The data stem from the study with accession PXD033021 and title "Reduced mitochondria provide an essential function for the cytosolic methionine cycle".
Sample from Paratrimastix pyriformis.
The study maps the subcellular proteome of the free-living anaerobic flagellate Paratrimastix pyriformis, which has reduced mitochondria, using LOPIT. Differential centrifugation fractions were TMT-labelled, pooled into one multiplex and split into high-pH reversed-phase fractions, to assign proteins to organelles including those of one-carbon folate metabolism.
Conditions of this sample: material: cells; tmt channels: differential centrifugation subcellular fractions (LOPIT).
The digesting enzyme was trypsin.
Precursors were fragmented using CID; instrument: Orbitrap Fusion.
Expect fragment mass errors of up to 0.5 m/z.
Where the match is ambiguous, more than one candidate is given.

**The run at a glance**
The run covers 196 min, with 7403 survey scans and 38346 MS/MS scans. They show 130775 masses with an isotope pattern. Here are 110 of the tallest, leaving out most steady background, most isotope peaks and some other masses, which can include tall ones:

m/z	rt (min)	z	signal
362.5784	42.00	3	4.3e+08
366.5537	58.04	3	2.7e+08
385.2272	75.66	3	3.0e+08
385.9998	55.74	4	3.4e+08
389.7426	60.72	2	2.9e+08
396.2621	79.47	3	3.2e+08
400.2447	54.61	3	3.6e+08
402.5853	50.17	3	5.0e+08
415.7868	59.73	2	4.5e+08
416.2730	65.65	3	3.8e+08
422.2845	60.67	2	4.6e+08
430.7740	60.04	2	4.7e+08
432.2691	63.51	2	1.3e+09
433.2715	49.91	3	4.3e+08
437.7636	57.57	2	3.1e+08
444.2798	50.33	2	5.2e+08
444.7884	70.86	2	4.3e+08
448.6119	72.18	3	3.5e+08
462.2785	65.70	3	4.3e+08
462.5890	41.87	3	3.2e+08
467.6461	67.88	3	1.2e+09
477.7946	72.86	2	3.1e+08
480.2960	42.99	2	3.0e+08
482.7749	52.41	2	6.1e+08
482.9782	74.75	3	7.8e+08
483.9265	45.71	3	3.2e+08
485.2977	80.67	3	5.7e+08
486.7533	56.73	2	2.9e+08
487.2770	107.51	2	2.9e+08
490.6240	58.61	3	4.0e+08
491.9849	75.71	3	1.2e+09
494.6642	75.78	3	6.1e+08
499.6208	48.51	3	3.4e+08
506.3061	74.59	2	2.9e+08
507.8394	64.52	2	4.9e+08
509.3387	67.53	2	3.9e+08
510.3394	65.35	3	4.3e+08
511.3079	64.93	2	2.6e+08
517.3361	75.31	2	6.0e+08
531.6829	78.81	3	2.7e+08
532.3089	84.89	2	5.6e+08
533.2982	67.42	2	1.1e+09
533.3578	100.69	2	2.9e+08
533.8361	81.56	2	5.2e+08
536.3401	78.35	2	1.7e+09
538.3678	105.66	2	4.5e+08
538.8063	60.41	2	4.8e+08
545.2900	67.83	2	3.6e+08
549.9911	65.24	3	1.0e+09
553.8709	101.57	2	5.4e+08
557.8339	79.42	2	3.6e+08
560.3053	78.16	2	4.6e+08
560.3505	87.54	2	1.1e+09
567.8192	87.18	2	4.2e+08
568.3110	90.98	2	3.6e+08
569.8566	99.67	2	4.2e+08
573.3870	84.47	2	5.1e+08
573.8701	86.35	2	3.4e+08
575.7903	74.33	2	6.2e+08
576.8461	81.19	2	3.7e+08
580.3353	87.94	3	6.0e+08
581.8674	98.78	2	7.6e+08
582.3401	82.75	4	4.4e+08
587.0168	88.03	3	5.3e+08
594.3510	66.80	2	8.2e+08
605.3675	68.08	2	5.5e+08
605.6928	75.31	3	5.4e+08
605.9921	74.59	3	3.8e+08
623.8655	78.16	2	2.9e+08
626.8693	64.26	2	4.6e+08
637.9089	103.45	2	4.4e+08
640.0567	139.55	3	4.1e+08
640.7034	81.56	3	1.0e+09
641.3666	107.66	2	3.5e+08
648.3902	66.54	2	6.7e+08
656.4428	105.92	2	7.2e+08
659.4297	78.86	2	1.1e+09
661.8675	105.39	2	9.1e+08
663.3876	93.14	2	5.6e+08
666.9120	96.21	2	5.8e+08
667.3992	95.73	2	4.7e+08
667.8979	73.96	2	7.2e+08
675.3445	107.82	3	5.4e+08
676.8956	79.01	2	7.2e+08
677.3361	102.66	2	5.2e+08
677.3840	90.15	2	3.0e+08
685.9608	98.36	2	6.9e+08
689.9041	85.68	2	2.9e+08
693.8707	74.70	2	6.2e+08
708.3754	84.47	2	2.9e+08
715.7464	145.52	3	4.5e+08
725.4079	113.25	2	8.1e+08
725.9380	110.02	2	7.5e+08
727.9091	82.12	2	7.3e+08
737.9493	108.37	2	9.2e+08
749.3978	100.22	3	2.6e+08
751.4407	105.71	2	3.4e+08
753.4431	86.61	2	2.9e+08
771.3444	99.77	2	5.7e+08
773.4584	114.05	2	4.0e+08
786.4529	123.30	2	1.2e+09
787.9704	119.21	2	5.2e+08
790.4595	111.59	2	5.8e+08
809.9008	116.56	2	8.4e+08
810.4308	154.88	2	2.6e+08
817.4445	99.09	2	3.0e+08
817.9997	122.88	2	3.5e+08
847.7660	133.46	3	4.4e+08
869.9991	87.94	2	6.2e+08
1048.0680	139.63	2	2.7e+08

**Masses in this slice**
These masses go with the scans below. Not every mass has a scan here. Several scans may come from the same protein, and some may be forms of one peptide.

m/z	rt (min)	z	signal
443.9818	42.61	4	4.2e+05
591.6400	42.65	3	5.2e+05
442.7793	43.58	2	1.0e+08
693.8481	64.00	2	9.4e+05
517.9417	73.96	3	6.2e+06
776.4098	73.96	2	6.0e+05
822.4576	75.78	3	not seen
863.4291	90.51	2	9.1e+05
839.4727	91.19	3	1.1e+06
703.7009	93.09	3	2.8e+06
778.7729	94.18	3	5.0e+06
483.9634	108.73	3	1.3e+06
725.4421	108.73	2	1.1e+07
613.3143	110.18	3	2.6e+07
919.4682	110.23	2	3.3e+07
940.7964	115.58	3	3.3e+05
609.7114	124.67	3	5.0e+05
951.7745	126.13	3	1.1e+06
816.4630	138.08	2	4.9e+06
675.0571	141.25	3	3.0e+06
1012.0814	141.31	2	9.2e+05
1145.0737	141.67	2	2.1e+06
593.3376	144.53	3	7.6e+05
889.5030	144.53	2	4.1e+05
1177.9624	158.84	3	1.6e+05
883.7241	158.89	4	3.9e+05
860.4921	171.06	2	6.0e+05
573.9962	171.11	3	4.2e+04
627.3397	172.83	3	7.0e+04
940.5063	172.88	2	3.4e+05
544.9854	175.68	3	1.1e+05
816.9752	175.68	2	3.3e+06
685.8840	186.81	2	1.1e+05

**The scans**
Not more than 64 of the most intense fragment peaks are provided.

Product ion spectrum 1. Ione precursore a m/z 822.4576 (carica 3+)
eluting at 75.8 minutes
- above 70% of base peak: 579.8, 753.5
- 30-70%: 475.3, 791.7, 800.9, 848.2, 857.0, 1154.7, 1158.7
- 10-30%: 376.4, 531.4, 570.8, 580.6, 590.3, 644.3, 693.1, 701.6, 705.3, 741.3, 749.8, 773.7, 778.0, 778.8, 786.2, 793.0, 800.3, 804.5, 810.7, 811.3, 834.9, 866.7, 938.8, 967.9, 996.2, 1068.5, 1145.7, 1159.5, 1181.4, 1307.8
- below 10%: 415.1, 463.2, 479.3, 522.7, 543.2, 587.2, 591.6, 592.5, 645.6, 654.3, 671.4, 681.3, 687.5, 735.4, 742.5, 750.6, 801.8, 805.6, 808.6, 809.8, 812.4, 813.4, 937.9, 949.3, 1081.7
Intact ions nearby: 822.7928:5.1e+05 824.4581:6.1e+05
Putative IDs:
- [+229.1629]-K[+229.1629]NQAGSNPENTIYDVK[+229.1629] (prob. 99%)
Protein: Luminal-binding protein 4 (PAPYR_3039, A0ABQ8UTB7)
Interpreted peaks:
753.5 y4
579.8 b7++
791.7 b11-H2O++
475.3 y2
800.9 b11++
1158.7 b7
857.0 b12++
848.2 b12-H2O++
996.2 b14++
590.3 y3
866.7 y5
693.1 b9++
938.8 b13++
749.8 b10++
376.4 y1
967.9 y6
701.6 b2
1307.8 y9
479.3 b5++
1081.7 y7
645.6 y9-H2O++
654.3 y9++
735.4 y4-H2O

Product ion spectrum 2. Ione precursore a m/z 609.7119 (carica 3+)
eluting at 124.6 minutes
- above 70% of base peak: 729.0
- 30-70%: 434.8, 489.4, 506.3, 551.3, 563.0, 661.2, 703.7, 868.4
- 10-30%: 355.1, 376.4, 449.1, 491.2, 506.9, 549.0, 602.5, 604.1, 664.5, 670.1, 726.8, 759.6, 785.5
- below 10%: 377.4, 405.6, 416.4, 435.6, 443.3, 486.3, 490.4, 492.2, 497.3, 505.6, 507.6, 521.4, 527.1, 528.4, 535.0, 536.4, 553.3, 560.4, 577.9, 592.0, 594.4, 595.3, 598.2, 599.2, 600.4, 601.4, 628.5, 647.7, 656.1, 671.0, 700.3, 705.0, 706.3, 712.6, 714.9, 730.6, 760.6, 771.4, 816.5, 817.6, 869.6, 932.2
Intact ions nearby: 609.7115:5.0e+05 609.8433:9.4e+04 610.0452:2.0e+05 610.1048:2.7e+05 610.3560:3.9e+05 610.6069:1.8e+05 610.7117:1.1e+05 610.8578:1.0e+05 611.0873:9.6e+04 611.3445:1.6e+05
Putative IDs:
- [+229.1629]-TAILMHDITLLK[+229.1629] (prob. 85%)
- none of these (prob. 15%)
Protein: B box-type domain-containing protein (PAPYR_6559, A0ABQ8UK90)
Interpreted peaks:
563.0 b8++
506.3 b7++
661.2 b10-H2O++
489.4 y2
703.7 y4
604.1 p-H2O+++
376.4 y1
726.8 b11++
670.1 b10++
449.1 b6++
759.6 b5
602.5 y3
535.0 y7++
816.5 y5
490.4 y2 iso1
628.5 b4
377.4 y1 iso1
760.6 b5 iso1
817.6 y5 iso1

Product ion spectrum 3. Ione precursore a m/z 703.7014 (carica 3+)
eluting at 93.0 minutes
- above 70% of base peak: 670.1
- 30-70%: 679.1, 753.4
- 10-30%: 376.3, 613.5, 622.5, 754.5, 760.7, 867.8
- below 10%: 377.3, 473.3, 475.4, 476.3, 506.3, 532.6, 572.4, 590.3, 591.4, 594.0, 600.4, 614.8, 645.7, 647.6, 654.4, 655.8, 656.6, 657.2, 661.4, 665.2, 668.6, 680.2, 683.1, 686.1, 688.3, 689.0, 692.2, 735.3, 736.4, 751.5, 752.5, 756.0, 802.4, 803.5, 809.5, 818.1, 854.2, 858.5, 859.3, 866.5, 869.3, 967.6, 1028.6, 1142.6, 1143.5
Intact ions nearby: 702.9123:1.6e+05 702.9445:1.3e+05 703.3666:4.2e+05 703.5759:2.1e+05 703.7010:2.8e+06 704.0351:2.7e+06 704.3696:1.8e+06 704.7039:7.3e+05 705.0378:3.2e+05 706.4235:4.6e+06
Compared with scan 1, the neutral mass is about 356.27 Da lighter. Shared peaks include that scan's y1, y2, y3, y4, y5 and y9++. Moved by the same mass, divided by the ion's charge: that scan's b7 to 802.4 (b6 here), b11++ to 622.5 (b10++ here), b12++ to 679.1 (b11++ here), b13++ to 760.7 (b12++ here), b14++ to 818.1 (b13++ here).
Putative IDs:
- [+229.1629]-N[+0.9840]QAGSNPENTIYDVK[+229.1629] (prob. 60%)
- [+229.1629]-NQ[+0.9840]AGSNPENTIYDVK[+229.1629] (prob. 30%)
- [+229.1629]-NQAGSN[+0.9840]PENTIYDVK[+229.1629] (prob. 5%)
Protein: Luminal-binding protein 4 (PAPYR_3039, A0ABQ8UTB7)
Interpreted peaks (first sequence):
670.1 b11-H2O++
753.4 y4
679.1 b11++
754.5 y4 iso1
622.5 b10++
613.5 b10-H2O++
867.8 b14++
376.3 y1
760.7 b12++
590.3 y3
818.1 b13++
475.4 y2
802.4 b6
591.4 y3 iso1
803.5 b6 iso1
866.5 y5
654.4 y9++
751.5 b12-H2O++
476.3 y2 iso1

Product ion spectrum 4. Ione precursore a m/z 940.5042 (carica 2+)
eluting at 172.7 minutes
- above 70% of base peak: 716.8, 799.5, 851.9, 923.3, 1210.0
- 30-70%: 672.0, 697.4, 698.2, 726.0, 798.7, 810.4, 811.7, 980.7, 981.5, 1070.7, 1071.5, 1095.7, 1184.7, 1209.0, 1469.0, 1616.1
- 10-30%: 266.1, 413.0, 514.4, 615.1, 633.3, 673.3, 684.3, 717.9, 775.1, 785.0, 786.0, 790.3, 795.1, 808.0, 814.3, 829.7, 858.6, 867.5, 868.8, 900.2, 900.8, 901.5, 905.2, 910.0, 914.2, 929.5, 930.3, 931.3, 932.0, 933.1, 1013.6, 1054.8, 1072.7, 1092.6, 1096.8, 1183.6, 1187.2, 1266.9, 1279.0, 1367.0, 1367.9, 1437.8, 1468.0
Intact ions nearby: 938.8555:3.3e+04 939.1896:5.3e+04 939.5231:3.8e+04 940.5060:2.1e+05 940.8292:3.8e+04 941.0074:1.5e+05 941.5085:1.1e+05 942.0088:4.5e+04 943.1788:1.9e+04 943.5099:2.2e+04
Putative IDs:
- [+229.1629]-ITGPVIGIDLGTTFSC[+57.0215] (prob. 99%)
Protein: Luminal-binding protein 4 (PAPYR_3039, A0ABQ8UTB7)
Interpreted peaks:
810.4 b6
980.7 b8
697.4 b5
1070.7 y10
672.0 y6
1209.0 b10
1071.5 y10 iso1
1095.7 b9
413.0 y3
1183.6 y11
1013.6 y9
1096.8 b9 iso1
514.4 y4
266.1 y2
615.1 y5
1468.0 b13
867.5 b7
1367.0 b12

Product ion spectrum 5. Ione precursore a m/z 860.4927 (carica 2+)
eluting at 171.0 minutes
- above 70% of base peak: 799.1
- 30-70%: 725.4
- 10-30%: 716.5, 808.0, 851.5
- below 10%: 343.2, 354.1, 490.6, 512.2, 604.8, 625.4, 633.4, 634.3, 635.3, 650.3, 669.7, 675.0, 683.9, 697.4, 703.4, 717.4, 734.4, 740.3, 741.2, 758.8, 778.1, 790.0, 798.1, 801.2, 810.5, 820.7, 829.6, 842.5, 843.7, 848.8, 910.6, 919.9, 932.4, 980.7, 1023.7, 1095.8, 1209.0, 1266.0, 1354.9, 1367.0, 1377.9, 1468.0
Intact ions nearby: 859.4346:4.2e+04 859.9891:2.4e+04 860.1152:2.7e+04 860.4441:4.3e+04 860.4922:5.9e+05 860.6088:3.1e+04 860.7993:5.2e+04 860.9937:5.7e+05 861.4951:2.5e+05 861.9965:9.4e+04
Compared with scan 4, the neutral mass is about 160.02 Da lighter. Recurring here: scan 4's b5, b6, b8, b9, b10 and b12. Moved by the same mass: that scan's y10 to 910.6 (y9 here), y11 to 1023.7 (y10 here).
Putative IDs:
- [+229.1629]-ITGPVIGIDLGTTFS (prob. 99%)
Protein: Luminal-binding protein 4 (PAPYR_3039, A0ABQ8UTB7)
Interpreted peaks:
851.5 p-H2O++
810.5 b6
980.7 b8
1209.0 b10
697.4 b5
740.3 y7
910.6 y9
1023.7 y10
1367.0 b12
1095.8 b9
1266.0 b11
1377.9 y14
741.2 y7 iso1

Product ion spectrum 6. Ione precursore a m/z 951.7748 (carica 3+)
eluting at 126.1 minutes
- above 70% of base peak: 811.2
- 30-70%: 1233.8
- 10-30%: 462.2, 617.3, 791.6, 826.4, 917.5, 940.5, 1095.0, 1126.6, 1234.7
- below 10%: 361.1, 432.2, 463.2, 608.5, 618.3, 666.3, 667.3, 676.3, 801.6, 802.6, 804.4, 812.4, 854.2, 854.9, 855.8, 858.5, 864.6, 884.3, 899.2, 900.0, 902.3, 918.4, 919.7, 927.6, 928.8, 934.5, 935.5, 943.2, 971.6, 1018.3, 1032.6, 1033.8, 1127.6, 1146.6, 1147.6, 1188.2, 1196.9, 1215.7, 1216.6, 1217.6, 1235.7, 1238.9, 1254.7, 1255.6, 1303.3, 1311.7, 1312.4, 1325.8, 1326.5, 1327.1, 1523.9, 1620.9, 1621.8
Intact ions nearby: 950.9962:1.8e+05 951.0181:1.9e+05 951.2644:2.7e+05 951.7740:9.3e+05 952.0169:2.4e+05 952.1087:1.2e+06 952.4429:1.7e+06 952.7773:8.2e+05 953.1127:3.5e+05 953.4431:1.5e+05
Putative IDs:
- [+229.1629]-SDPFQIDNSPPTAQWNC[+57.0215]GFTEGR (prob. 99%)
Protein: DNA double-strand break repair Rad50 ATPase (PAPYR_8031, A0ABQ8UBH2)
Interpreted peaks:
811.2 y14++
1233.8 b9
940.5 y8
1234.7 b9 iso1
617.3 b9++
462.2 y4
1095.0 b17++
791.6 b13-H2O++
1126.6 y9
826.4 y7
917.5 b6
1215.7 b9-H2O
1196.9 b19++
1254.7 y10
804.4 b5
1255.6 y10 iso1
1146.6 b8
1620.9 y14
1127.6 y9 iso1
432.2 b2
918.4 b6 iso1
666.3 y6
864.6 b14++
1147.6 b8 iso1
1032.6 b7
676.3 b4
463.2 y4 iso1
1325.8 y11
667.3 y6 iso1
1523.9 y13
1311.7 b21++

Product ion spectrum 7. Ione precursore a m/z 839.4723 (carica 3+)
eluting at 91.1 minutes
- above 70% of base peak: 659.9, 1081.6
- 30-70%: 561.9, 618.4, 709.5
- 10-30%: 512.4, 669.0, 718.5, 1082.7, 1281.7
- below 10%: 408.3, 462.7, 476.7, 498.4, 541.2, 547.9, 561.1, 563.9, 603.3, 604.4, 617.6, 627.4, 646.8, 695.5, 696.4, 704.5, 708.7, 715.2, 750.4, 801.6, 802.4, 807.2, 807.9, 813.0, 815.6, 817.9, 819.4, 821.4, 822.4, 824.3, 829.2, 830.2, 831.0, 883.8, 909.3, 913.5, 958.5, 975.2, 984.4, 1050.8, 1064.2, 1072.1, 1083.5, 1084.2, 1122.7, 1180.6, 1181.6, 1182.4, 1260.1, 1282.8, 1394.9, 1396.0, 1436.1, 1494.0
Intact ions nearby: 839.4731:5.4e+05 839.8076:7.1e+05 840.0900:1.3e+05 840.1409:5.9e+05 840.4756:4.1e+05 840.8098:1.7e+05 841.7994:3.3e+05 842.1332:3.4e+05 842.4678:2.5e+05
Putative IDs:
- [+229.1629]-K[+229.1629]VEHAVITVPAYFNDAQR (prob. 99%)
Protein: Luminal-binding protein 4 (PAPYR_3039, A0ABQ8UTB7)
Interpreted peaks:
1081.6 y9
709.5 b9-H2O++ or b15-H2O+++
561.9 b6++
618.4 b7++
718.5 b9++
512.4 b5++
669.0 b8++
1281.7 y11
1082.7 y9 iso1
1394.9 y12
1180.6 y10
1494.0 y13
913.5 y7
1282.8 y11 iso1
815.6 b3
750.4 y6
408.3 b3++
1396.0 y12 iso1
984.4 y8
1181.6 y10 iso1
1436.1 b9
1122.7 b6

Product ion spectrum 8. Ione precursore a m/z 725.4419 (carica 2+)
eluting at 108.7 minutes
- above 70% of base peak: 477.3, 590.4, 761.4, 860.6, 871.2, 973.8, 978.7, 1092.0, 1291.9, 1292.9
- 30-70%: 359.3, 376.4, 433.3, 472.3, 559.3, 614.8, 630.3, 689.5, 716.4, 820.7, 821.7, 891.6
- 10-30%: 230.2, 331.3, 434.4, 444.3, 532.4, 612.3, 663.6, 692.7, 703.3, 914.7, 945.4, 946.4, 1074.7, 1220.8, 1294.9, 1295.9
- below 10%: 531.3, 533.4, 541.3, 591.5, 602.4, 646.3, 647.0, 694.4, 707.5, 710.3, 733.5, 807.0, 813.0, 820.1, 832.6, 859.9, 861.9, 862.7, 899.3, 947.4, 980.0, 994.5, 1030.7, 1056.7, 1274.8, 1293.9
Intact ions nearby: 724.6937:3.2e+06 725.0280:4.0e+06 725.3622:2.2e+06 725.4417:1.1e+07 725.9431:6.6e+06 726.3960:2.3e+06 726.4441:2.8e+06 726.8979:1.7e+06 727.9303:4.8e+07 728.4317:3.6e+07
Putative IDs:
- [+229.1629]-ELSAMVLTK[+229.1629] (prob. 99%)
Protein: Luminal-binding protein 4 (PAPYR_3039, A0ABQ8UTB7)
Interpreted peaks:
860.6 b6
590.4 y3
761.4 b5
1092.0 y8
978.7 y7
973.8 b7
477.3 y2
359.3 b1
820.7 y5
689.5 y4
630.3 b4
891.6 y6
716.4 p-H2O++
472.3 b2
559.3 b3
376.4 y1
1074.7 b8
331.3 a1
444.3 a2
612.3 b4-H2O
541.3 b3-H2O
531.3 a3
602.4 a4
733.5 a5
832.6 a6
1056.7 b8-H2O
591.5 y3 iso1

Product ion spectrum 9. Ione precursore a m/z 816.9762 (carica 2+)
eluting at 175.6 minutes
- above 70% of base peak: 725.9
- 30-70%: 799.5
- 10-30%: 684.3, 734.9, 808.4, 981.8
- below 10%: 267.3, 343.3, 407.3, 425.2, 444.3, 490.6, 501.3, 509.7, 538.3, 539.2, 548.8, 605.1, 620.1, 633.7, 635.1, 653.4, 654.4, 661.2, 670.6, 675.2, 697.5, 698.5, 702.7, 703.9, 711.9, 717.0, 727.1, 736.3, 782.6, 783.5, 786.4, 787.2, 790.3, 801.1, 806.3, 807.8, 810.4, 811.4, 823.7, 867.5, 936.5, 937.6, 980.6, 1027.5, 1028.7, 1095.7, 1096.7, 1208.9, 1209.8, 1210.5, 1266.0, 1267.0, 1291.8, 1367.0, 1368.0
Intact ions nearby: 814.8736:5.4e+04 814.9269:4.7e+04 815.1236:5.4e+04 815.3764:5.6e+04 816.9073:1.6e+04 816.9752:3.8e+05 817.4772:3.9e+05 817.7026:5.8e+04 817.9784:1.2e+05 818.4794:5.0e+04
Compared with scan 5, the neutral mass is about 87.03 Da lighter. Shared peaks include scan 5's b5, b6, b8, b9 and b10. Shifted by that mass: that scan's y7 to 653.4 (y6 here), y10 to 936.5 (y9 here).
Putative IDs:
- [+229.1629]-ITGPVIGIDLGTTF (prob. 99%)
Protein: Luminal-binding protein 4 (PAPYR_3039, A0ABQ8UTB7)
Interpreted peaks:
697.5 b5
810.4 b6
653.4 y6
980.6 b8
936.5 y9
1208.9 b10
654.4 y6 iso1
1095.7 b9
811.4 b6 iso1
782.6 a6
538.3 y5
867.5 b7

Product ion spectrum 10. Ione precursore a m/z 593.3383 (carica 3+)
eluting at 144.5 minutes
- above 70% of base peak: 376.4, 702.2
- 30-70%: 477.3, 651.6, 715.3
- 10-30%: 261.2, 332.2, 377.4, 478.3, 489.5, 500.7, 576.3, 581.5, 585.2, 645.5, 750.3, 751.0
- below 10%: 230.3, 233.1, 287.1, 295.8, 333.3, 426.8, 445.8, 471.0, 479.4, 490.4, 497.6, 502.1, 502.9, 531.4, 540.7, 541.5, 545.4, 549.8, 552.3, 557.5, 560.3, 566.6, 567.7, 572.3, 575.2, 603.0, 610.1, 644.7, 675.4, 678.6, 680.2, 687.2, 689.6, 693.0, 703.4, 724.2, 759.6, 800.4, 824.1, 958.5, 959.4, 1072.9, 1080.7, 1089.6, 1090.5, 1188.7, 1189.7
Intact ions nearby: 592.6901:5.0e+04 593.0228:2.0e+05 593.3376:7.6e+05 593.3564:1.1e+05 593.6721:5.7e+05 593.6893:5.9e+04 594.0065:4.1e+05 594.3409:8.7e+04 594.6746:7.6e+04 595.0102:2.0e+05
Compared with scan 8, the neutral mass is about 328.12 Da heavier. Recurring here: that scan's y1, y2 and y4. Shifted by that mass: scan 8's b2 to 800.4 (b7 here), b4 to 958.5 (b9 here), b5 to 1089.6 (b10 here), b6 to 1188.7 (b11 here).
Putative IDs:
- LFAPEELSAMVLTK[+229.1629] (prob. 99%)
Protein: Luminal-binding protein 4 (PAPYR_3039, A0ABQ8UTB7)
Interpreted peaks:
702.2 b13++
376.4 y1
477.3 y2
651.6 b12++
478.3 y2 iso1
377.4 y1 iso1
332.2 b3
261.2 b2
1089.6 b10
233.1 a2
1188.7 b11
724.2 y11++
1090.5 b10 iso1
545.4 b10++
295.8 y3++
759.6 y12++
800.4 b7
958.5 b9
689.6 y4
675.4 y10++
959.4 b9 iso1

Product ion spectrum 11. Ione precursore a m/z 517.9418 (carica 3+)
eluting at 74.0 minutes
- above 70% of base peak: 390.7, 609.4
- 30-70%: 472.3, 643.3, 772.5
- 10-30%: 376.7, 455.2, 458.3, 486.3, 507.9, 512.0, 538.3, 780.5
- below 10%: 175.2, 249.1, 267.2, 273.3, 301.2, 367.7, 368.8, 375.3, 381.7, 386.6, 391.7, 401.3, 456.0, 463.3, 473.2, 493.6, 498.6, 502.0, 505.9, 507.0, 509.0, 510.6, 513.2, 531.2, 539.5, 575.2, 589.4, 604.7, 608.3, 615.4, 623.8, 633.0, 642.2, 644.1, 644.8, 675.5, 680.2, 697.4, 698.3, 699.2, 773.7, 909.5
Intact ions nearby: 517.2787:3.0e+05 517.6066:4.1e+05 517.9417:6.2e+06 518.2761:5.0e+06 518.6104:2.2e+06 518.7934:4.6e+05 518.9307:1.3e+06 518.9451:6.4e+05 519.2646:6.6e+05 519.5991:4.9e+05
Putative IDs:
- [+229.1629]-NGLEHYAYSLR (prob. 99%)
Protein: Luminal-binding protein 4 (PAPYR_3039, A0ABQ8UTB7)
Interpreted peaks:
390.7 b5++
609.4 y5
643.3 b4
772.5 y6
472.3 b6++
538.3 y4
507.9 b7++
455.2 y7++
486.3 a3
512.0 p-H2O+++
780.5 b5
401.3 b2
375.3 y3
589.4 b8++
909.5 y7
381.7 b5-H2O++
644.1 b4 iso1
175.2 y1
633.0 b9++
539.5 y4 iso1

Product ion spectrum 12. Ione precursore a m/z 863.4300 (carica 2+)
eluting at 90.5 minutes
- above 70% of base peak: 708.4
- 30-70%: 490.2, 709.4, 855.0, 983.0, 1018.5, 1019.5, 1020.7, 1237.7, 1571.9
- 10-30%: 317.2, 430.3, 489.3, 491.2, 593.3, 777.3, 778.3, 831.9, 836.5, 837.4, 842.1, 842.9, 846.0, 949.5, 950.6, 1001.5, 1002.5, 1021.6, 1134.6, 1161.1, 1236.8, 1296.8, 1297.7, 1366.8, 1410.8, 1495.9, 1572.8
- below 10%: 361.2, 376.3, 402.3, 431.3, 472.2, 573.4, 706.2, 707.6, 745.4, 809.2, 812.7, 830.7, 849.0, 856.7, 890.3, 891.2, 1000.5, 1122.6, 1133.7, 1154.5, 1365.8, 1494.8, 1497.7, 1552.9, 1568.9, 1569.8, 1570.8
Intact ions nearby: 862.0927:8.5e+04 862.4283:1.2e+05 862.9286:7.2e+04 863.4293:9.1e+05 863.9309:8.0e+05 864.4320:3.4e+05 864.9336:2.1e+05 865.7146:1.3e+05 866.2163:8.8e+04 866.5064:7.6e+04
Putative IDs:
- [+229.1629]-SIYDQIATDEEGR (prob. 99%)
Protein: G-patch domain (PAPYR_1244, A0ABQ8USG9)
Interpreted peaks:
708.4 b4
709.4 b4 iso1
490.2 y4
1018.5 y9
1236.8 b9
1002.5 b7-H2O
1001.5 y9-NH3
949.5 b6
836.5 b5
430.3 b2
777.3 y7
593.3 b3
1296.8 y11
317.2 b1
837.4 b5 iso1
1000.5 y9-H2O
402.3 a2
1133.7 y10
361.2 y3
890.3 y8
706.2 y6
472.2 y4-H2O
1365.8 b10
1494.8 b11

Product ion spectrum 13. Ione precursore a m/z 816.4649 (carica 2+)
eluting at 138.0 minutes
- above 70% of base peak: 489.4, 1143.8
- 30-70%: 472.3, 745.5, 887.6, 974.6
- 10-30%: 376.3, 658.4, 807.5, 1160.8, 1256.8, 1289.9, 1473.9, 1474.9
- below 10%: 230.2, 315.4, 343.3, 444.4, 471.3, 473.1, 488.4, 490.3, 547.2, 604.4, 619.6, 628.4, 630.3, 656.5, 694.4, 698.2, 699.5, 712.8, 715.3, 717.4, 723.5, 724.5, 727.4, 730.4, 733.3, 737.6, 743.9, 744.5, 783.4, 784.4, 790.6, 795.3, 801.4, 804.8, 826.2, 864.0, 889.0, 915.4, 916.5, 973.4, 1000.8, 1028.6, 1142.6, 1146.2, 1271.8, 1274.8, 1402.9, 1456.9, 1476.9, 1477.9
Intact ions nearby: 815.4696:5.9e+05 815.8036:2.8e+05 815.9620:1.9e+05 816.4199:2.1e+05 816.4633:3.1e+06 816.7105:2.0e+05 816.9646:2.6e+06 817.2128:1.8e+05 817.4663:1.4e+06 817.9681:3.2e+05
Putative IDs:
- [+229.1629]-LEWSPWDIK[+229.1629] (prob. 99%)
Protein: Short chain dehydrogenase (PAPYR_1400, A0ABQ8UXV2)
Interpreted peaks:
1143.8 b7
489.4 y2
887.6 y5
745.5 b4
472.3 b2
974.6 y6
1160.8 y7
658.4 b3
376.3 y1
1289.9 y8
807.5 p-H2O++
1256.8 b8
343.3 b1
604.4 y3
1028.6 b6
490.3 y2 iso1
717.4 a4
315.4 a1
727.4 b4-H2O
790.6 y4
1271.8 y8-H2O
1142.6 y7-H2O

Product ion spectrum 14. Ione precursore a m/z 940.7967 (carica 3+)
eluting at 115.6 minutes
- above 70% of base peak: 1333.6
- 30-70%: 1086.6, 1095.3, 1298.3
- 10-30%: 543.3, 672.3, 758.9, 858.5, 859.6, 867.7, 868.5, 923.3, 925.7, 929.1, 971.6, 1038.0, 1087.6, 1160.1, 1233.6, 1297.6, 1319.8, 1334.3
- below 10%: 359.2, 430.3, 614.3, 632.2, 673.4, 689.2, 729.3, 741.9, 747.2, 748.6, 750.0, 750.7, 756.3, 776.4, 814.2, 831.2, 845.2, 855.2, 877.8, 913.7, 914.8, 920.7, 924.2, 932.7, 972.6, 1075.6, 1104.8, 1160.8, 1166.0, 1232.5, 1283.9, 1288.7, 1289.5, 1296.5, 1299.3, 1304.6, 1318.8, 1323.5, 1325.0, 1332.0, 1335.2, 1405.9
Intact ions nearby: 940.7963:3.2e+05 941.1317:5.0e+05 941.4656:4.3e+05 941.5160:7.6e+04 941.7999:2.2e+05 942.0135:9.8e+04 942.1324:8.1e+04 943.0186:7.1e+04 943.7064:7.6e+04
Putative IDs:
- [+229.1629]-EAIEWLDSNQTAEK[+229.1629]DEFEAH (prob. 99%)
Protein: Luminal-binding protein 4 (PAPYR_3039, A0ABQ8UTB7)
Interpreted peaks:
1333.6 b19++
1095.3 b15++
1086.6 b7
858.5 b5
672.3 b4
1233.6 y8
1087.6 b7 iso1
1038.0 b14++
925.7 y14++
859.6 b5 iso1
1297.6 b18++
867.7 y13++
971.6 b6
543.3 b3
1304.6 y9
972.6 b6 iso1
750.0 b11-H2O++
430.3 b2
673.4 b4 iso1
359.2 b1
729.3 y6-H2O
747.2 y6
632.2 y5
1288.7 b18-H2O++
614.3 y5-H2O

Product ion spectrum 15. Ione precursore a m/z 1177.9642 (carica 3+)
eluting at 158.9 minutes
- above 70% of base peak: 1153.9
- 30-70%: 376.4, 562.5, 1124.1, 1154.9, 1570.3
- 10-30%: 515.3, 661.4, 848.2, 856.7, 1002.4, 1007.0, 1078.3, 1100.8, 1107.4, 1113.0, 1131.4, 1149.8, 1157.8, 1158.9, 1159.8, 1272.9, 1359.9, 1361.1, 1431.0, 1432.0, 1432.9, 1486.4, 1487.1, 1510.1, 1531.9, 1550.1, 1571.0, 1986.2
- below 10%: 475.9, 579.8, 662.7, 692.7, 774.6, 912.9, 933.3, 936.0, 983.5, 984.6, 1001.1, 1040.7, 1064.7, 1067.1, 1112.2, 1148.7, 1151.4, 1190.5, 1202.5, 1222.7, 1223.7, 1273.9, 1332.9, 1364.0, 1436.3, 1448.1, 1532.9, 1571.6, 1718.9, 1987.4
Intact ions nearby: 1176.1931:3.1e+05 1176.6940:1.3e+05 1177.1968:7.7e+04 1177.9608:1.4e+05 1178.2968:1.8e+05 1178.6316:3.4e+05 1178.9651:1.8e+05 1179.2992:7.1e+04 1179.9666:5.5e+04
Putative IDs:
- [+229.1629]-WVPATQAGLPLWC[+57.0215]QYTASDPQSAIVSVK[+229.1629] (prob. 99%)
Protein: DNA double-strand break repair Rad50 ATPase (PAPYR_8031, A0ABQ8UBH2)
Interpreted peaks:
1153.9 b9
1154.9 b9 iso1
1570.3 b27-H2O++
562.5 y3
376.4 y1
1272.9 y10
1157.8 y9
1078.3 b17-H2O++
515.3 b2
1359.9 y11
661.4 y4
1531.9 y13
1361.1 y11 iso1
848.2 y14++
1431.0 y12
1550.1 b12 or y27-H2O++
1273.9 y10 iso1
774.6 y5
1190.5 y19++
1364.0 b11
1040.7 b8
1001.1 b15++
1436.3 b24++

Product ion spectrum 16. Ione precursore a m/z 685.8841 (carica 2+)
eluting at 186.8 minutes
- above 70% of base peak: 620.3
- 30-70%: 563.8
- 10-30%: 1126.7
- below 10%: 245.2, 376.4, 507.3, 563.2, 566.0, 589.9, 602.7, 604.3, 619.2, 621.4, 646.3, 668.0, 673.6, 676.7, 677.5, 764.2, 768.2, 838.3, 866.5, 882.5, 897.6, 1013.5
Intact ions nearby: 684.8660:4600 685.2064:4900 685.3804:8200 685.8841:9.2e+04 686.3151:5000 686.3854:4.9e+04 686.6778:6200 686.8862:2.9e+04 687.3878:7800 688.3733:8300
Putative IDs:
- [+229.1629]-YFGAVDMLIL (prob. 90%)
Protein: Short chain dehydrogenase (PAPYR_1400, A0ABQ8UXV2)
Interpreted peaks:
1126.7 b8
882.5 b6
1013.5 b7
245.2 y2

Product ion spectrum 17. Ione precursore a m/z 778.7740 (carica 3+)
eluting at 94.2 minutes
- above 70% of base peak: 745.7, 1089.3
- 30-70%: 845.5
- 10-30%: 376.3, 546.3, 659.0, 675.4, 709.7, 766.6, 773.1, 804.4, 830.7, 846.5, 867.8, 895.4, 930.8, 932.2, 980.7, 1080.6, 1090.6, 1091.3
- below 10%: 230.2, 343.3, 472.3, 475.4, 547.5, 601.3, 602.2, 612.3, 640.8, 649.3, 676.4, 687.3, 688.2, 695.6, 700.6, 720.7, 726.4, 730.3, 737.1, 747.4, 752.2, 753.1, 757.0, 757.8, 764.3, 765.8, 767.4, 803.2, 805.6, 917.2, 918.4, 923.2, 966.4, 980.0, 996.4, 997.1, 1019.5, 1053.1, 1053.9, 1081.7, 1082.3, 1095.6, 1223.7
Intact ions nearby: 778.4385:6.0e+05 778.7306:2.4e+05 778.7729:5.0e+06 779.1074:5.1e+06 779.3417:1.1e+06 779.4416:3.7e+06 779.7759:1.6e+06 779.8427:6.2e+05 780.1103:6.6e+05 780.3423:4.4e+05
Putative IDs:
- [+229.1629]-LEEEDK[+229.1629]NTIEEAVK[+229.1629] (prob. 99%)
Protein: Luminal-binding protein 4 (PAPYR_3039, A0ABQ8UTB7)
Interpreted peaks:
745.7 y9++
845.5 b5
830.7 b10++
895.4 b11++
930.8 b12++
709.7 b8++
675.4 y4
804.4 y5
932.2 y12++
846.5 b5 iso1
659.0 b7++
546.3 y3
376.3 y1
867.8 y11++
773.1 p-H2O+++
475.4 y2
730.3 b4
805.6 y5 iso1
472.3 b2
601.3 b3
765.8 b9++
980.0 b13++
996.4 y13++
343.3 b1
676.4 y4 iso1

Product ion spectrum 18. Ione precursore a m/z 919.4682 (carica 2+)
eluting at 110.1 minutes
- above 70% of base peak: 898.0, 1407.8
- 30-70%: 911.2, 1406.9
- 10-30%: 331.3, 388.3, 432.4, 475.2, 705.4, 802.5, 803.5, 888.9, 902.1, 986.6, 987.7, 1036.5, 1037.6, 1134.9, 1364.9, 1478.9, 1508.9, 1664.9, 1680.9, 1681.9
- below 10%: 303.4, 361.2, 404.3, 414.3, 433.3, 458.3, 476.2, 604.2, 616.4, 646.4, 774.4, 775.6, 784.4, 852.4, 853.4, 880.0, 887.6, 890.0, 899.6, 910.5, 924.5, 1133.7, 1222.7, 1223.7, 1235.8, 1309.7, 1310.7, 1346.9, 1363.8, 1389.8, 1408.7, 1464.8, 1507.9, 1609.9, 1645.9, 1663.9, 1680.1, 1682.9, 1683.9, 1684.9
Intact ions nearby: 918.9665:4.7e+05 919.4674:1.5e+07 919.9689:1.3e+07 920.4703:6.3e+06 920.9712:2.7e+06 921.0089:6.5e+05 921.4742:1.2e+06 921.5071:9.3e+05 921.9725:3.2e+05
Putative IDs:
- [+229.1629]-TTPSWIAFTENGER (prob. 99%)
Protein: Luminal-binding protein 4 (PAPYR_3039, A0ABQ8UTB7)
Interpreted peaks:
1406.9 y12
802.5 b5
432.4 b2
475.2 y4
331.3 b1
986.6 b7
1036.5 y9
705.4 y6
1663.9 b13
887.6 a6
1133.7 b8
1507.9 y13
774.4 a5
910.5 p-H2O++
852.4 y7
1363.8 b10
476.2 y4 iso1
458.3 y4-NH3
361.2 y3
616.4 b4
404.3 a2
414.3 b2-H2O
784.4 b5-H2O
433.3 b2 iso1
1222.7 y10
303.4 a1
1645.9 b13-H2O
1389.8 y12-NH3
1309.7 y11
646.4 y11-H2O++

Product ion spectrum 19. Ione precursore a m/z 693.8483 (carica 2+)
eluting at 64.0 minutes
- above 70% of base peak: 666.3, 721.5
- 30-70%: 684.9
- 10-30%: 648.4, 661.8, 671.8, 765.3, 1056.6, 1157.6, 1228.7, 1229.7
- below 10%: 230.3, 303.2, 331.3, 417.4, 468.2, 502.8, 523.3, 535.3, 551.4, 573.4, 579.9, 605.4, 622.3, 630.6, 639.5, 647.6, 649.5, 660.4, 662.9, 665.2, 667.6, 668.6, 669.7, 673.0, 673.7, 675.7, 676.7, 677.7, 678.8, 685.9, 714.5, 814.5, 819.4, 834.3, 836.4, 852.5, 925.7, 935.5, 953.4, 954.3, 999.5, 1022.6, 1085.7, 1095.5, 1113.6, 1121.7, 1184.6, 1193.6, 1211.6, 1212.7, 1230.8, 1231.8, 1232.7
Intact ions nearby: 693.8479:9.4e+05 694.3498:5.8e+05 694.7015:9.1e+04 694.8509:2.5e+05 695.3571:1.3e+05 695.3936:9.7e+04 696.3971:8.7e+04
Putative IDs:
- [+229.1629]-TGYDVSTC[+57.0215]VR (prob. 99%)
Protein: Luminal-binding protein 4 (PAPYR_3039, A0ABQ8UTB7)
Interpreted peaks:
666.3 b4
721.5 y6
684.9 p-H2O++
1056.6 y9
765.3 b5
648.4 b4-H2O
1113.6 b8
622.3 y5
852.5 b6
551.4 b3
1212.7 b9
836.4 y7
331.3 b1
999.5 y8
523.3 a3
935.5 b7-H2O
953.4 b7
535.3 y4
303.2 a1
1095.5 b8-H2O
819.4 y7-NH3
649.5 b4-H2O iso1

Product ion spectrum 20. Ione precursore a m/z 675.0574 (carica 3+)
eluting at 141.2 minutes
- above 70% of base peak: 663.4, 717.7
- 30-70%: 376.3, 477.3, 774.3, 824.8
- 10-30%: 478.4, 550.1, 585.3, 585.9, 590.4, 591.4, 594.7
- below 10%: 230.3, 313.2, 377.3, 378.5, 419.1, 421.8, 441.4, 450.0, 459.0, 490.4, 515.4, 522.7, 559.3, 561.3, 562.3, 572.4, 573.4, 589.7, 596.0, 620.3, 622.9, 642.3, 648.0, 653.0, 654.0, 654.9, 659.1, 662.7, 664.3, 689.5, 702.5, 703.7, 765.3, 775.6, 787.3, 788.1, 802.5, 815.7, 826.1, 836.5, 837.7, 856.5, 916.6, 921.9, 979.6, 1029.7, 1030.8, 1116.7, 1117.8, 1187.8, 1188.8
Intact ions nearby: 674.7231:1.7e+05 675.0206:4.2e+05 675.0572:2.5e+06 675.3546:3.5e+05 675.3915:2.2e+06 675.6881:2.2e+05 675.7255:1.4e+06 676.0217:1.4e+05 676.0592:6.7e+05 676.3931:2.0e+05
Against scan 10, the neutral mass is about 245.16 Da heavier. The peaks in common include scan 10's y1, y2 and y4. Moved by the same mass, divided by the ion's charge: that scan's b12++ to 774.3, b13++ to 824.8.
Putative IDs:
- [+229.1629]-LFAPEELSAM[+15.9949]VLTK[+229.1629] (prob. 99%)
Protein: Luminal-binding protein 4 (PAPYR_3039, A0ABQ8UTB7)
Interpreted peaks:
717.7 b11++
824.8 b13++
774.3 b12++
477.3 y2
376.3 y1
590.4 y3
585.3 b9-H2O++
594.7 b9++
478.4 y2 iso1
550.1 b8-H2O++
591.4 y3 iso1
377.3 y1 iso1
1029.7 b7
689.5 y4
572.4 y3-H2O
515.4 b7++
490.4 b2
1030.8 b7 iso1
561.3 b3
836.5 y5
1187.8 b9
1116.7 b8
916.6 b6
1188.8 b9 iso1
1117.8 b8 iso1
837.7 y5 iso1
562.3 b3 iso1

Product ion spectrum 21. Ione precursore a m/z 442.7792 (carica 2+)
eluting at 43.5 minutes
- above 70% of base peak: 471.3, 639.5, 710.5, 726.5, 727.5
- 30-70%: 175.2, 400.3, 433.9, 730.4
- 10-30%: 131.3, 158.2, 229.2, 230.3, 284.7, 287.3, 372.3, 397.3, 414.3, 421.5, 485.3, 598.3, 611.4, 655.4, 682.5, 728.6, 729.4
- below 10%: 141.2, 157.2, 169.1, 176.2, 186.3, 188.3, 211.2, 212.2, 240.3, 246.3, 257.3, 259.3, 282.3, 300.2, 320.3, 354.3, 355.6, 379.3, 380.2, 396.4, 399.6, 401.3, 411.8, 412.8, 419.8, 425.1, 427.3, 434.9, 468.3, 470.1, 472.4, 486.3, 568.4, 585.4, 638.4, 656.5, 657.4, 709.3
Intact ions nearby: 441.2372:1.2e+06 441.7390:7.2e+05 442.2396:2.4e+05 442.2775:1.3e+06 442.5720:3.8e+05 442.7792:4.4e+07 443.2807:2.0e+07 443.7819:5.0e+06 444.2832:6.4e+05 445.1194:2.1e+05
Putative IDs:
- [+229.1629]-GIAPAAR (prob. 90%)
Protein: Luminal-binding protein 4 (PAPYR_3039, A0ABQ8UTB7)
Interpreted peaks:
639.5 b5
710.5 b6
471.3 b3
175.2 y1
400.3 b2
433.9 p-H2O++
485.3 y5
682.5 a6
158.2 y1-NH3
414.3 y4
229.2 y2-NH3
372.3 a2
287.3 b1
397.3 y4-NH3
598.3 y6
568.4 b4
472.4 b3 iso1
259.3 a1
246.3 y2
468.3 y5-NH3
157.2 y1-H2O
401.3 b2 iso1
486.3 y5 iso1

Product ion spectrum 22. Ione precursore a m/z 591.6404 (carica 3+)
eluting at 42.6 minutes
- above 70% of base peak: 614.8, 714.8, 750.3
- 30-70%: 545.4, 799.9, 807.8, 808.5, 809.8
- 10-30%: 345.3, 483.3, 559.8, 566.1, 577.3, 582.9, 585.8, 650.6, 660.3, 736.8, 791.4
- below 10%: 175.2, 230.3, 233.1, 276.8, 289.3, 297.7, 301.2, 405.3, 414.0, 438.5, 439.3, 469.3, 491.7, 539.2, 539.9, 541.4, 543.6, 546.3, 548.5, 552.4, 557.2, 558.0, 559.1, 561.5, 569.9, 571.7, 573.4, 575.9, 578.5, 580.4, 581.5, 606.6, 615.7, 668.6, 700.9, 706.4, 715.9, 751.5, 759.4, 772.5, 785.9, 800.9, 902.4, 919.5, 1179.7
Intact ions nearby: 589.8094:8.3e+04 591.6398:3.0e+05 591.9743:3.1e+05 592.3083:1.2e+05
Putative IDs:
- [+229.1629]-AHRPYQMDAEAVR (prob. 99%)
Protein: DNA double-strand break repair Rad50 ATPase (PAPYR_8031, A0ABQ8UBH2)
Interpreted peaks:
614.8 b8++
750.3 b11++
714.8 b10++
545.4 y5
799.9 b12++
345.3 y3
791.4 y7
736.8 y12++
660.3 y6
585.8 p-H2O+++
650.6 b9++
1179.7 y10
175.2 y1
438.5 b2
546.3 y5 iso1
919.5 y8
668.6 y11++
301.2 b1
548.5 b7-H2O++

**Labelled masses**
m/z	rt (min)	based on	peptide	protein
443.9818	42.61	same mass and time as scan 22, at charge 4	[+229.1629]-AHRPYQMDAEAVR	DNA double-strand break repair Rad50 ATPase (A0ABQ8UBH2)
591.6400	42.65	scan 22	[+229.1629]-AHRPYQMDAEAVR	DNA double-strand break repair Rad50 ATPase (A0ABQ8UBH2)
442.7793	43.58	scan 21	[+229.1629]-GIAPAAR	Luminal-binding protein 4 (A0ABQ8UTB7)
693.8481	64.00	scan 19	[+229.1629]-TGYDVSTC[+57.0215]VR	Luminal-binding protein 4 (A0ABQ8UTB7)
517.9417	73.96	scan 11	[+229.1629]-NGLEHYAYSLR	Luminal-binding protein 4 (A0ABQ8UTB7)
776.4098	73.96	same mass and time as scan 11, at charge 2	[+229.1629]-NGLEHYAYSLR	Luminal-binding protein 4 (A0ABQ8UTB7)
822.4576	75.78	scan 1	[+229.1629]-K[+229.1629]NQAGSNPENTIYDVK[+229.1629]	Luminal-binding protein 4 (A0ABQ8UTB7)
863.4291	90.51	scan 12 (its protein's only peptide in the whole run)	[+229.1629]-SIYDQIATDEEGR	G-patch domain (A0ABQ8USG9) (rests on one peptide)
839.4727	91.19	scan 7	[+229.1629]-K[+229.1629]VEHAVITVPAYFNDAQR	Luminal-binding protein 4 (A0ABQ8UTB7)
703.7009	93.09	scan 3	[+229.1629]-N[+0.9840]QAGSNPENTIYDVK[+229.1629] (site uncertain)	Luminal-binding protein 4 (A0ABQ8UTB7)
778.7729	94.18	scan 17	[+229.1629]-LEEEDK[+229.1629]NTIEEAVK[+229.1629]	Luminal-binding protein 4 (A0ABQ8UTB7)
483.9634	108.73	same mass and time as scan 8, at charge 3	[+229.1629]-ELSAMVLTK[+229.1629]	Luminal-binding protein 4 (A0ABQ8UTB7)
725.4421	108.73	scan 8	[+229.1629]-ELSAMVLTK[+229.1629]	Luminal-binding protein 4 (A0ABQ8UTB7)
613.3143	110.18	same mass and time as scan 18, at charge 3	[+229.1629]-TTPSWIAFTENGER	Luminal-binding protein 4 (A0ABQ8UTB7)
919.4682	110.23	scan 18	[+229.1629]-TTPSWIAFTENGER	Luminal-binding protein 4 (A0ABQ8UTB7)
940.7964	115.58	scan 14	[+229.1629]-EAIEWLDSNQTAEK[+229.1629]DEFEAH	Luminal-binding protein 4 (A0ABQ8UTB7)
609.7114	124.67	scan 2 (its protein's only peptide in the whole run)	[+229.1629]-TAILMHDITLLK[+229.1629]	B box-type domain-containing protein (A0ABQ8UK90) (rests on one peptide)
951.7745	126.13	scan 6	[+229.1629]-SDPFQIDNSPPTAQWNC[+57.0215]GFTEGR	DNA double-strand break repair Rad50 ATPase (A0ABQ8UBH2)
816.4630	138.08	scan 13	[+229.1629]-LEWSPWDIK[+229.1629]	Short chain dehydrogenase (A0ABQ8UXV2)
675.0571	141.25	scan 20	[+229.1629]-LFAPEELSAM[+15.9949]VLTK[+229.1629]	Luminal-binding protein 4 (A0ABQ8UTB7)
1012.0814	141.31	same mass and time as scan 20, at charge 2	[+229.1629]-LFAPEELSAM[+15.9949]VLTK[+229.1629]	Luminal-binding protein 4 (A0ABQ8UTB7)
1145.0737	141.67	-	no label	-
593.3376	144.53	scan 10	LFAPEELSAMVLTK[+229.1629]	Luminal-binding protein 4 (A0ABQ8UTB7)
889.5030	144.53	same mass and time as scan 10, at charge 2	LFAPEELSAMVLTK[+229.1629]	Luminal-binding protein 4 (A0ABQ8UTB7)
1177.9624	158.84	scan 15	[+229.1629]-WVPATQAGLPLWC[+57.0215]QYTASDPQSAIVSVK[+229.1629]	DNA double-strand break repair Rad50 ATPase (A0ABQ8UBH2)
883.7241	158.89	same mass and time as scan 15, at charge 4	[+229.1629]-WVPATQAGLPLWC[+57.0215]QYTASDPQSAIVSVK[+229.1629]	DNA double-strand break repair Rad50 ATPase (A0ABQ8UBH2)
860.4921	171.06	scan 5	[+229.1629]-ITGPVIGIDLGTTFS	Luminal-binding protein 4 (A0ABQ8UTB7)
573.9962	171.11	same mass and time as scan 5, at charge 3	[+229.1629]-ITGPVIGIDLGTTFS	Luminal-binding protein 4 (A0ABQ8UTB7)
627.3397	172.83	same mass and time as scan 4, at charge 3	[+229.1629]-ITGPVIGIDLGTTFSC[+57.0215]	Luminal-binding protein 4 (A0ABQ8UTB7)
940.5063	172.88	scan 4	[+229.1629]-ITGPVIGIDLGTTFSC[+57.0215]	Luminal-binding protein 4 (A0ABQ8UTB7)
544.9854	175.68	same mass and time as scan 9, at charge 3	[+229.1629]-ITGPVIGIDLGTTF	Luminal-binding protein 4 (A0ABQ8UTB7)
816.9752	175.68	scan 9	[+229.1629]-ITGPVIGIDLGTTF	Luminal-binding protein 4 (A0ABQ8UTB7)
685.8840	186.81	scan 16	[+229.1629]-YFGAVDMLIL	Short chain dehydrogenase (A0ABQ8UXV2)

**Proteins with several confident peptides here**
- Scans 1, 3, 4, 5, 7, 8, 9, 10, 11, 14, 17, 18, 19, 20 and 21: 14 peptides of Luminal-binding protein 4 (PAPYR_3039, A0ABQ8UTB7). These scans cover residues 132-147, 167-180, 187-202, 244-257, 269-286, 380-389, 592-598, 669-679 and 692-725 of its 764 residues.
- Scans 6, 15 and 22: 3 peptides of DNA double-strand break repair Rad50 ATPase (PAPYR_8031, A0ABQ8UBH2). These scans cover residues 485-497 and 1676-1726 of its 1928 residues.
- Scans 13 and 16: 2 peptides of Short chain dehydrogenase (PAPYR_1400, A0ABQ8UXV2). These scans cover residues 111-120 and 204-212 of its 308 residues.